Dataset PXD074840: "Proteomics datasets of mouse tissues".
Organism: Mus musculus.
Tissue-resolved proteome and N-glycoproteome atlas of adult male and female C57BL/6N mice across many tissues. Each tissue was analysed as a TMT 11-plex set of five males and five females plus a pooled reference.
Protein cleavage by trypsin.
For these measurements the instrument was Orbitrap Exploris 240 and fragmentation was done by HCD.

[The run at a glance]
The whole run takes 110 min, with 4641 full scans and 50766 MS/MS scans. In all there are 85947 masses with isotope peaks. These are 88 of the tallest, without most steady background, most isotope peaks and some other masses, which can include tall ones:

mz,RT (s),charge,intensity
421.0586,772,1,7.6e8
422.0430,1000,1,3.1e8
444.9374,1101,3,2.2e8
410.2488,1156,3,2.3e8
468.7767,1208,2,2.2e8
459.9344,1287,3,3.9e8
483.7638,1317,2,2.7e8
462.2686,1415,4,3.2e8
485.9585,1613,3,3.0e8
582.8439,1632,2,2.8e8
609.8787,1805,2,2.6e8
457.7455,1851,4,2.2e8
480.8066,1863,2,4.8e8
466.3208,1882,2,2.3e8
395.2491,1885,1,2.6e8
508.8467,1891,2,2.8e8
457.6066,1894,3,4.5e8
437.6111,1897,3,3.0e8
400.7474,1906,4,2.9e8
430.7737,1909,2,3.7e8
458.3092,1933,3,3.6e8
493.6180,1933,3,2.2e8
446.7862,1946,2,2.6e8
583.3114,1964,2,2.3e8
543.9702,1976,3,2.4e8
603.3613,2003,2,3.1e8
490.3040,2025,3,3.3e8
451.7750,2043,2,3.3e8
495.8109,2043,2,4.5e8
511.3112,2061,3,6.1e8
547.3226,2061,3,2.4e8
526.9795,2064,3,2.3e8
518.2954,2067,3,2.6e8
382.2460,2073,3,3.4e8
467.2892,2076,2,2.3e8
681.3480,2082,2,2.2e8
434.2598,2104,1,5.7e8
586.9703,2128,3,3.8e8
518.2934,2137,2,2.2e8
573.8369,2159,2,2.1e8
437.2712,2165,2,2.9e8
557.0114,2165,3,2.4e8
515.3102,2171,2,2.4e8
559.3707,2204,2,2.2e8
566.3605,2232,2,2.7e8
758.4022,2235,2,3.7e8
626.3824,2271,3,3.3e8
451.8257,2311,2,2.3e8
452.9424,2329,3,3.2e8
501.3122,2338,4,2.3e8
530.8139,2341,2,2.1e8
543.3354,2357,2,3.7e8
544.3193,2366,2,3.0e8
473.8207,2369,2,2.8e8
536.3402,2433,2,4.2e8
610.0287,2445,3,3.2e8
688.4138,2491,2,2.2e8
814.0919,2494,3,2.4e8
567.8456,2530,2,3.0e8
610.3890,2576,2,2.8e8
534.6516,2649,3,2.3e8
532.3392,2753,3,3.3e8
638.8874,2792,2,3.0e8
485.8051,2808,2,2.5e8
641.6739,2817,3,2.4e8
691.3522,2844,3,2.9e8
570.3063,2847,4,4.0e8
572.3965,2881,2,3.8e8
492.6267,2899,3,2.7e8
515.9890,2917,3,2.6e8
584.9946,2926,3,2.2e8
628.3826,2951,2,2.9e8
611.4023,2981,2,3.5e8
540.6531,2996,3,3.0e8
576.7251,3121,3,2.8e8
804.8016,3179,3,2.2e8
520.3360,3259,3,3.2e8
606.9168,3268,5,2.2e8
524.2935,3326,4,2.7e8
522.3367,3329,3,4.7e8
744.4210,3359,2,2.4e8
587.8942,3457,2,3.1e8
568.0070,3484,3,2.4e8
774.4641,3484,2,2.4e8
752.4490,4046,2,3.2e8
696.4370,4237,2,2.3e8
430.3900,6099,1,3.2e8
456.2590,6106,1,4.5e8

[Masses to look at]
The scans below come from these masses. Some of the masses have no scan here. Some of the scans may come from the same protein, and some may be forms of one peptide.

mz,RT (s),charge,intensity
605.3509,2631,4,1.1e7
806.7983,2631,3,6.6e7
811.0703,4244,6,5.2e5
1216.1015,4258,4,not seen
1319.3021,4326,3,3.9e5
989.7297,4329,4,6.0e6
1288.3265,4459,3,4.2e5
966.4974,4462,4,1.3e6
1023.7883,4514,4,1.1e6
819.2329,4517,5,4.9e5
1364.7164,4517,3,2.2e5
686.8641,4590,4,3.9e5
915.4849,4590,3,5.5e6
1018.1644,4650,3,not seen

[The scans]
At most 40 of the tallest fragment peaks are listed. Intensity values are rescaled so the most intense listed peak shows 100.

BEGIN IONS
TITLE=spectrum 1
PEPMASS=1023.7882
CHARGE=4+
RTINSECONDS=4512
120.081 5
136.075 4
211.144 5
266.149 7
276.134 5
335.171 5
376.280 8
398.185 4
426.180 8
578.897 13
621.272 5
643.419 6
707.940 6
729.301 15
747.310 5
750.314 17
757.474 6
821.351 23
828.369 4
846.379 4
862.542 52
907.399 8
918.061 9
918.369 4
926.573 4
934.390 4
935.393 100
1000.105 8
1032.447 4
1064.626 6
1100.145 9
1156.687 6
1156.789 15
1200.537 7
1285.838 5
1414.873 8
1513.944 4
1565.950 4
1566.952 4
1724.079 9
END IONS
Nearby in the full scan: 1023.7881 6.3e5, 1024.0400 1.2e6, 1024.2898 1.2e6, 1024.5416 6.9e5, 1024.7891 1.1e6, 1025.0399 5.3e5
Interpretation: (+229.16)-C(+57.02)C(+57.02)AEANPPAC(+57.02)YGTVLAEFQPLVEEPK(+229.16)NLVK(+229.16) (secure, 99%)
Source protein: Albumin (Alb, P07724)
Explained peaks: 935.393 = b6 | 862.542 = y11 2+ | 821.351 = b5 | 750.314 = b4 | 1156.789 = y6 | 578.897 = y6 2+ | 1724.079 = y11 | 1100.145 = y15 2+ | 918.061 = y12-NH3 2+ | 1414.873 = y8 | 376.280 = y1 | 1000.105 = y13 2+ | 907.399 = a6 | 426.180 = internal PPAC(+57.02) | 1200.537 = b9 | 266.149 = internal PPA | 643.419 = y7 2+ | 707.940 = y8 2+ | 1156.687 = y16 2+ | 1064.626 = y14 2+ | 757.474 = y9 2+ | 276.134 = internal FQ | 621.272 = b3 | 120.081 = imm. F | 211.144 = internal PL | 1285.838 = y7 | 926.573 = y12 2+ | 918.369 = b6-NH3 | 136.075 = imm. Y | 1513.944 = y9 | 1032.447 = b7

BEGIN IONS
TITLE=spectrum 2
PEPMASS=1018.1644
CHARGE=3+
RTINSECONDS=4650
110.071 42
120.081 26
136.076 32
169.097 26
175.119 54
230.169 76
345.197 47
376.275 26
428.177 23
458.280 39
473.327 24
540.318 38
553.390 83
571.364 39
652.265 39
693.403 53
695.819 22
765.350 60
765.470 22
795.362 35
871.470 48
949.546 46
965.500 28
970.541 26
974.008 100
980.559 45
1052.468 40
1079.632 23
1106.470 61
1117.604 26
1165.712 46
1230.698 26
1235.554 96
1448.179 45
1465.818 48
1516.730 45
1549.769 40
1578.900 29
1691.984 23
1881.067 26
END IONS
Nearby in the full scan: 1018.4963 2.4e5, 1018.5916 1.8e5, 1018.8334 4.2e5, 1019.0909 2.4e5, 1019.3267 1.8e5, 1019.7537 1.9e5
Interpretation: no reliable match

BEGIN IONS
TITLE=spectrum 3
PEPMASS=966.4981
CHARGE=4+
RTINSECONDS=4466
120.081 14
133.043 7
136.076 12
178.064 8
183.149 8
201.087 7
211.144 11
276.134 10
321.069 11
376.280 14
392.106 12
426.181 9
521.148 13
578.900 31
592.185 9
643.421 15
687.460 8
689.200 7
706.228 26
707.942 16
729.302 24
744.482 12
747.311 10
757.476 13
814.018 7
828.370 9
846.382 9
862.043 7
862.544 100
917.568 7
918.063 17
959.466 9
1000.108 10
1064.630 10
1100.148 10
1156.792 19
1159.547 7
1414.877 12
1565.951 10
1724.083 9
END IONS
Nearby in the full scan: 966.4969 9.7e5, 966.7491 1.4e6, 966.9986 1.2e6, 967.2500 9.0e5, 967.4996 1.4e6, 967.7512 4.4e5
Compared with scan 1, the neutral mass is about 229.16 Da lighter. Shared peaks include that scan's y8, y8 2+, y9 2+, y11, y11 2+, y13 2+, y14 2+ and y15 2+. Moved by the same mass: scan 1's b3 to 392.106, b4 to 521.148, b5 to 592.185, b6 to 706.228.
Interpretation: C(+57.02)C(+57.02)AEANPPAC(+57.02)YGTVLAEFQPLVEEPK(+229.16)NLVK(+229.16) (secure, 99%)
Source protein: Albumin (Alb, P07724)
Explained peaks: 862.544 = y11 2+ | 578.900 = y6 2+ | 706.228 = b6 | 1156.792 = y6 | 918.063 = y12-NH3 2+ | 707.942 = y8 2+ | 643.421 = y7 2+ | 376.280 = y1 | 120.081 = imm. F | 521.148 = b4 | 757.476 = y9 2+ | 392.106 = b3 | 1414.877 = y8 | 136.076 = imm. Y | 321.069 = b2 | 211.144 = internal PL | 1000.108 = y13 2+ | 1100.148 = y15 2+ | 1064.630 = y14 2+ | 276.134 = internal FQ | 426.181 = internal PPAC(+57.02) | 592.185 = b5 | 1724.083 = y11 | 183.149 = internal PL-CO | 201.087 = internal AE | 689.200 = b6-NH3 | 917.568 = y12-H2O 2+ | 133.043 = a1 | 814.018 = y10 2+

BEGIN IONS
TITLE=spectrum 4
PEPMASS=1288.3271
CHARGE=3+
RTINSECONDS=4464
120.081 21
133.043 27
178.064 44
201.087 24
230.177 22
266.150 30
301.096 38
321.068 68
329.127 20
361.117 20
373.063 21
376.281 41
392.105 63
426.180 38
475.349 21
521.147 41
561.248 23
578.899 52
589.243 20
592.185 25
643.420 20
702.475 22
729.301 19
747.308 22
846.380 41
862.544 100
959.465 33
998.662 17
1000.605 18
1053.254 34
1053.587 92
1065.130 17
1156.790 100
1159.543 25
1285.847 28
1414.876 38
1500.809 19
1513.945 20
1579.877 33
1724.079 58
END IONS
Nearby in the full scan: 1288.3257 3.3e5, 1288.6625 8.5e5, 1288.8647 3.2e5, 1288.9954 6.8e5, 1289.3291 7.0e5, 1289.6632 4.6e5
Same neutral mass as scan 3, at another charge and at about the same time. Shared peaks include scan 3's b5, y1, y6, y6 2+, y7 2+, y8, y11 and y11 2+.
Interpretation: C(+57.02)C(+57.02)AEANPPAC(+57.02)YGTVLAEFQPLVEEPK(+229.16)NLVK(+229.16) (probable, 90%)
Source protein: Albumin (Alb, P07724)
Explained peaks: 1156.790 = y6 | 862.544 = y11 2+ | 321.068 = b2 | 392.105 = b3 | 1724.079 = y11 | 578.899 = y6 2+ | 376.281 = y1 | 521.147 = b4 | 1414.876 = y8 | 426.180 = internal PPAC(+57.02) | 266.150 = internal PPA | 1285.847 = y7 | 133.043 = a1 | 592.185 = b5 | 201.087 = internal AE | 702.475 = y4 | 475.349 = y2 | 120.081 = imm. F | 329.127 = internal PAC(+57.02) | 361.117 = internal C(+57.02)AE | 589.243 = internal PPAC(+57.02)Y | 1513.945 = y9 | 643.420 = y7 2+

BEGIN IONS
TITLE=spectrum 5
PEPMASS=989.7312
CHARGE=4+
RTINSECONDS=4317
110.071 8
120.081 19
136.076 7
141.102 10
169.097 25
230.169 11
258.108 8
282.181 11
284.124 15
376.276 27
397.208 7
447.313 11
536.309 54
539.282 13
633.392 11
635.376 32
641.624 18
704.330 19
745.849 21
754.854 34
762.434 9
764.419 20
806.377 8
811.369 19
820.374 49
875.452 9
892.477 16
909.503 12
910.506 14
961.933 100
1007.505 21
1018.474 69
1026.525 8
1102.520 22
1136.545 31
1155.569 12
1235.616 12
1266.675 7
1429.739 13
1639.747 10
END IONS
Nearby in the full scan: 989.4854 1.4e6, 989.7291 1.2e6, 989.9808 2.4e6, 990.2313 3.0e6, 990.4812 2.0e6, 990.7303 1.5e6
Interpretation: (+229.16)-AHC(+57.02)LSEVEHDTMPADLPAIAADFVEDQEVC(+57.02)K(+229.16) (secure, 99%)
Source protein: Albumin (Alb, P07724)
Explained peaks: 961.933 = b15 2+ | 1018.474 = b16 2+ | 536.309 = y2 | 820.374 = b12 2+ | 754.854 = b11 2+ | 635.376 = y3 | 1136.545 = y7 | 376.276 = y1 | 169.097 = internal PA | 1102.520 = b18 2+ | 745.849 = b11-H2O 2+ | 1007.505 = y6 | 764.419 = y4 | 704.330 = b10 2+ | 120.081 = imm. F | 811.369 = b12-H2O 2+ | 641.624 = b15 3+ | 892.477 = y5 | 284.124 = internal PAD | 539.282 = internal PAIAAD | 1235.616 = y8 | 1155.569 = b8 | 230.169 = cleaved tag | 282.181 = internal LPA | 1639.747 = b12 | 141.102 = internal PA-CO | 875.452 = y5-NH3 | 258.108 = internal QE | 110.071 = imm. H | 1026.525 = b7 | 397.208 = internal PADL

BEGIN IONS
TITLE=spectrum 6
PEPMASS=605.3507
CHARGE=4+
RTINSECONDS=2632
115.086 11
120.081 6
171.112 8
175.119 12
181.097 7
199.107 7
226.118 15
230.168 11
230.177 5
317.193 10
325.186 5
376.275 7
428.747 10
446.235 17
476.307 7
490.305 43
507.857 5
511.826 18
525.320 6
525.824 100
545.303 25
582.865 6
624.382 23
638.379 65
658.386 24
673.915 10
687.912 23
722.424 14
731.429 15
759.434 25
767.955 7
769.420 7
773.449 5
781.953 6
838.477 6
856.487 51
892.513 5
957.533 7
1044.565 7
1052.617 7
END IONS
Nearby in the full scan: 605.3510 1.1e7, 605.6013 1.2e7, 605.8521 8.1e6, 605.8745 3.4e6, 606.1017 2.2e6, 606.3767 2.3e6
Interpretation: (+229.16)-YTQK(+229.16)APQVSTPTLVEAAR (secure, 99%)
Source protein: Albumin (Alb, P07724)
Explained peaks: 525.824 = b5 2+ | 638.379 = b7 2+ | 856.487 = y8 | 490.305 = b4 2+ | 545.303 = y5 | 759.434 = y7 | 658.386 = y6 | 687.912 = b8 2+ | 446.235 = y4 | 226.118 = internal PQ | 731.429 = b9 2+ | 722.424 = b9-H2O 2+ | 175.119 = y1 | 230.168 = cleaved tag | 428.747 = y8 2+ | 317.193 = y3 | 171.112 = internal TP-CO | 199.107 = internal TP | 1044.565 = y10 | 957.533 = y9 | 181.097 = internal TP-H2O | 781.953 = b10 2+ | 838.477 = y8-H2O | 325.186 = internal PQV

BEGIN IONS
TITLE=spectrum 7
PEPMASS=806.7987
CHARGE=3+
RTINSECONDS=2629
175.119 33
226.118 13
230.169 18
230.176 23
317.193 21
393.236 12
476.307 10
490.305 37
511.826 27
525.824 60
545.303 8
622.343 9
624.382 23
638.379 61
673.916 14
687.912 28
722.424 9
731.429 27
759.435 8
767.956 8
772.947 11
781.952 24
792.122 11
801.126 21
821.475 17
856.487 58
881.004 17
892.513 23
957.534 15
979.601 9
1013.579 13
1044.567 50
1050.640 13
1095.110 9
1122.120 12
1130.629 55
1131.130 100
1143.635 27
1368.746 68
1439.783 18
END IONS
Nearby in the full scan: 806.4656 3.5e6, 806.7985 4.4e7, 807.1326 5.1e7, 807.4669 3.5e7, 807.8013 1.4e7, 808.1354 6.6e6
The same neutral mass as scan 6, in a different charge state and at about the same time. Recurring here: that scan's b10 2+, y1, y3, y5, y7, y8, y9 and y10.
Interpretation: (+229.16)-YTQK(+229.16)APQVSTPTLVEAAR (secure, 99%)
Source protein: Albumin (Alb, P07724)
Explained peaks: 1368.746 = y13 | 638.379 = b7 2+ | 525.824 = b5 2+ | 856.487 = y8 | 1044.567 = y10 | 490.305 = b4 2+ | 175.119 = y1 | 687.912 = b8 2+ | 731.429 = b9 2+ | 1143.635 = y11 | 781.952 = b10 2+ | 801.126 = prec-NH3 3+ | 317.193 = y3 | 1439.783 = y14 | 230.169 = cleaved tag | 821.475 = b11-H2O 2+ | 881.004 = b12 2+ | 957.534 = y9 | 1050.640 = b5 | 226.118 = internal PQ | 1013.579 = y17 2+ | 393.236 = b1 | 772.947 = b10-H2O 2+ | 622.343 = b3 | 722.424 = b9-H2O 2+ | 979.601 = b4 | 759.435 = y7 | 545.303 = y5

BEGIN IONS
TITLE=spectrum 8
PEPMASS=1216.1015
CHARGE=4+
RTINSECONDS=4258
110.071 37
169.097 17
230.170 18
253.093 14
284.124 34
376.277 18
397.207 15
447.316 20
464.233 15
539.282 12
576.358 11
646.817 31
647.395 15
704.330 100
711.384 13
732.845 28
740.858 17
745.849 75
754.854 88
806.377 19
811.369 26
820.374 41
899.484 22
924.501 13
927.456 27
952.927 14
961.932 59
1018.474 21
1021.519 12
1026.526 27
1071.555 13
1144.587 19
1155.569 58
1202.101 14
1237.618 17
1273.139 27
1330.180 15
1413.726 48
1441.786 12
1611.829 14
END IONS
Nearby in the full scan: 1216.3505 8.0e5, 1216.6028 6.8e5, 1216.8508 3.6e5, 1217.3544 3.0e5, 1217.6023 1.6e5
Compared with scan 5, this peptide measures about 905.48 Da heavier. Shared peaks include scan 5's b7, b8, b10 2+, b11 2+, b12 2+, b15 2+, b16 2+ and y1. Moved by the same mass: scan 5's y2 to 1441.786 (y8 here).
Interpretation: (+229.16)-AHC(+57.02)LSEVEHDTMPADLPAIAADFVEDQEVC(+57.02)K(+229.16)NYAEAK(+229.16) (secure, 99%)
Source protein: Albumin (Alb, P07724)
Explained peaks: 704.330 = b10 2+ | 754.854 = b11 2+ | 745.849 = b11-H2O 2+ | 961.932 = b15 2+ | 1155.569 = b8 | 1413.726 = y21 2+ | 820.374 = b12 2+ | 110.071 = imm. H | 284.124 = internal PAD | 646.817 = b9 2+ | 1273.139 = y18 2+ | 927.456 = b6 | 1026.526 = b7 | 811.369 = b12-H2O 2+ | 899.484 = y11 2+ | 1018.474 = b16 2+ | 447.316 = y2 | 1144.587 = y15 2+ | 230.170 = cleaved tag | 376.277 = y1 | 169.097 = internal PA | 1237.618 = y17 2+ | 464.233 = b6 2+ | 647.395 = y4 | 397.207 = internal PADL | 1202.101 = y16 2+ | 253.093 = internal HD | 1611.829 = y25 2+ | 952.927 = b15-H2O 2+ | 924.501 = y6 | 711.384 = b4 | 1441.786 = y8 | 1021.519 = y13 2+ | 539.282 = internal PAIAAD | 576.358 = y3

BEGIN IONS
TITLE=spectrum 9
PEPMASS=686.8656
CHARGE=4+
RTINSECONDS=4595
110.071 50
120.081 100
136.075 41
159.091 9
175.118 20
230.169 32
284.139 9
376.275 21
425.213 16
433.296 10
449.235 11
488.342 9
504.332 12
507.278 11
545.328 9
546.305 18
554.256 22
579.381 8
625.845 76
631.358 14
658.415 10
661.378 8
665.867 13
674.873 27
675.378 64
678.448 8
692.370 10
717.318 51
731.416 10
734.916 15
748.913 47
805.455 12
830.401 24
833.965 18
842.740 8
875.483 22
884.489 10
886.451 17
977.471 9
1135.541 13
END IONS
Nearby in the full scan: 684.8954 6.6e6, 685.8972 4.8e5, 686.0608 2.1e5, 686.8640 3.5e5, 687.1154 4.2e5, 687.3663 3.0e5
Interpretation: (+229.16)-NYAEAK(+229.16)DVFLGTFLYEYSR (secure, 99%)
Source protein: Albumin (Alb, P07724)
Explained peaks: 120.081 = imm. F | 625.845 = b7 2+ | 675.378 = b8 2+ | 717.318 = y5 | 748.913 = b9 2+ | 136.075 = imm. Y | 230.169 = cleaved tag | 830.401 = y6 | 875.483 = b12-H2O 2+ | 554.256 = y4 | 175.118 = y1 | 833.965 = b11 2+ | 425.213 = y3 | 1135.541 = y9 | 805.455 = b10 2+ | 507.278 = b2 | 884.489 = b12 2+ | 977.471 = y7

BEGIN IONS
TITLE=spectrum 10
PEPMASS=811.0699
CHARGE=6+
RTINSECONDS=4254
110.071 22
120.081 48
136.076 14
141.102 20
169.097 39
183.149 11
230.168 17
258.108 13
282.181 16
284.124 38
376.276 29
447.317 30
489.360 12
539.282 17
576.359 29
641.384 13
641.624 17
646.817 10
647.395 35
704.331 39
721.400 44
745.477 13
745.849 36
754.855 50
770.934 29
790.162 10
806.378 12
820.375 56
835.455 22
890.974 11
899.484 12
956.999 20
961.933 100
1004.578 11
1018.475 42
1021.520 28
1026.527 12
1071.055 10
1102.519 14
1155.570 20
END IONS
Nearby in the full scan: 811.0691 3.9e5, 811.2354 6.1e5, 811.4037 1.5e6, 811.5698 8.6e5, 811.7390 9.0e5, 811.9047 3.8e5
Same neutral mass as scan 8, in a different charge state and at about the same time. Recurring here: scan 8's b15 2+, b16 2+, y1, y2, y3, y4, y11 2+ and y13 2+.
Interpretation: (+229.16)-AHC(+57.02)LSEVEHDTMPADLPAIAADFVEDQEVC(+57.02)K(+229.16)NYAEAK(+229.16) (secure, 99%)
Source protein: Albumin (Alb, P07724)
Explained peaks: 961.933 = b15 2+ | 820.375 = b12 2+ | 754.855 = b11 2+ | 120.081 = imm. F | 721.400 = y8 2+ | 1018.475 = b16 2+ | 169.097 = internal PA | 704.331 = b10 2+ | 284.124 = internal PAD | 745.849 = b11-H2O 2+ | 647.395 = y4 | 447.317 = y2 | 376.276 = y1 | 576.359 = y3 | 770.934 = y9 2+ | 1021.520 = y13 2+ | 110.071 = imm. H | 835.455 = y10 2+ | 956.999 = y12 2+ | 141.102 = internal PA-CO | 1155.570 = b8 | 641.624 = b15 3+ | 539.282 = internal PAIAAD | 282.181 = internal LPA | 136.076 = imm. Y | 1102.519 = b18 2+ | 258.108 = internal QE | 641.384 = y7 2+ | 1026.527 = b7 | 899.484 = y11 2+ | 890.974 = y11-NH3 2+ | 646.817 = b9 2+ | 1071.055 = y14 2+

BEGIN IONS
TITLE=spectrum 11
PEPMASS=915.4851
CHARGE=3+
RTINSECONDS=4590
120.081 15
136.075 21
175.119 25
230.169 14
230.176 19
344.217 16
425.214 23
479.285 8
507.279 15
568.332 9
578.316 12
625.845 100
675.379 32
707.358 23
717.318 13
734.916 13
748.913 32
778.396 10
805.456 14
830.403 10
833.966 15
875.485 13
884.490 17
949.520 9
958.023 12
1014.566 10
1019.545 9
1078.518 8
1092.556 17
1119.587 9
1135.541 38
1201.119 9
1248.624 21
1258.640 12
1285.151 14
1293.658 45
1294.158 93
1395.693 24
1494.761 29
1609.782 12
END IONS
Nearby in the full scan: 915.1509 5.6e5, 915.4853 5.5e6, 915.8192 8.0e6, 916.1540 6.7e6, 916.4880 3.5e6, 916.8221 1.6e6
Same neutral mass as scan 9, in a different charge state and at about the same time. Recurring here: that scan's b10 2+, b11 2+, b12 2+, y1, y3, y5, y6 and y9.
Interpretation: (+229.16)-NYAEAK(+229.16)DVFLGTFLYEYSR (secure, 99%)
Source protein: Albumin (Alb, P07724)
Explained peaks: 625.845 = b7 2+ | 1135.541 = y9 | 748.913 = b9 2+ | 675.379 = b8 2+ | 1494.761 = y12 | 175.119 = y1 | 1395.693 = y11 | 707.358 = b4 | 425.214 = y3 | 136.075 = imm. Y | 1248.624 = y10 | 884.490 = b12 2+ | 344.217 = b1 | 120.081 = imm. F | 833.966 = b11 2+ | 507.279 = b2 | 805.456 = b10 2+ | 230.169 = cleaved tag | 717.318 = y5 | 875.485 = b12-H2O 2+ | 958.023 = b13 2+ | 578.316 = b3 | 1609.782 = y13 | 778.396 = b5 | 1014.566 = b14 2+ | 830.403 = y6 | 1201.119 = y18 2+ | 568.332 = b6 2+ | 949.520 = b13-NH3 2+ | 1019.545 = y15 2+ | 1119.587 = y17 2+ | 479.285 = a2 | 1078.518 = y8

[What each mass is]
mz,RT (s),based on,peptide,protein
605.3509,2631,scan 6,(+229.16)-YTQK(+229.16)APQVSTPTLVEAAR,Alb
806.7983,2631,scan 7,(+229.16)-YTQK(+229.16)APQVSTPTLVEAAR,Alb
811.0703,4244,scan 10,(+229.16)-AHC(+57.02)LSEVEHDTMPADLPAIAADFVEDQEVC(+57.02)K(+229.16)NYAEAK(+229.16),Alb
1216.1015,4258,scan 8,(+229.16)-AHC(+57.02)LSEVEHDTMPADLPAIAADFVEDQEVC(+57.02)K(+229.16)NYAEAK(+229.16),Alb
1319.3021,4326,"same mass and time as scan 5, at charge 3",(+229.16)-AHC(+57.02)LSEVEHDTMPADLPAIAADFVEDQEVC(+57.02)K(+229.16),Alb
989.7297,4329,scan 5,(+229.16)-AHC(+57.02)LSEVEHDTMPADLPAIAADFVEDQEVC(+57.02)K(+229.16),Alb
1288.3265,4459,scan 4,C(+57.02)C(+57.02)AEANPPAC(+57.02)YGTVLAEFQPLVEEPK(+229.16)NLVK(+229.16),Alb
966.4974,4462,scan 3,C(+57.02)C(+57.02)AEANPPAC(+57.02)YGTVLAEFQPLVEEPK(+229.16)NLVK(+229.16),Alb
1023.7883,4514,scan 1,(+229.16)-C(+57.02)C(+57.02)AEANPPAC(+57.02)YGTVLAEFQPLVEEPK(+229.16)NLVK(+229.16),Alb
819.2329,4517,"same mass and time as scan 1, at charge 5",(+229.16)-C(+57.02)C(+57.02)AEANPPAC(+57.02)YGTVLAEFQPLVEEPK(+229.16)NLVK(+229.16),Alb
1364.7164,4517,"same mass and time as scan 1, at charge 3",(+229.16)-C(+57.02)C(+57.02)AEANPPAC(+57.02)YGTVLAEFQPLVEEPK(+229.16)NLVK(+229.16),Alb
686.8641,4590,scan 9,(+229.16)-NYAEAK(+229.16)DVFLGTFLYEYSR,Alb
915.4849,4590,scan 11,(+229.16)-NYAEAK(+229.16)DVFLGTFLYEYSR,Alb
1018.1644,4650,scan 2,unlabelled,-

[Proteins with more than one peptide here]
- Scans 1, 3, 4, 5, 6, 7, 8, 9, 10 and 11: 5 peptides of Albumin (Alb, P07724). These scans cover residues 311-360, 384-413 and 435-452 of its 608 residues.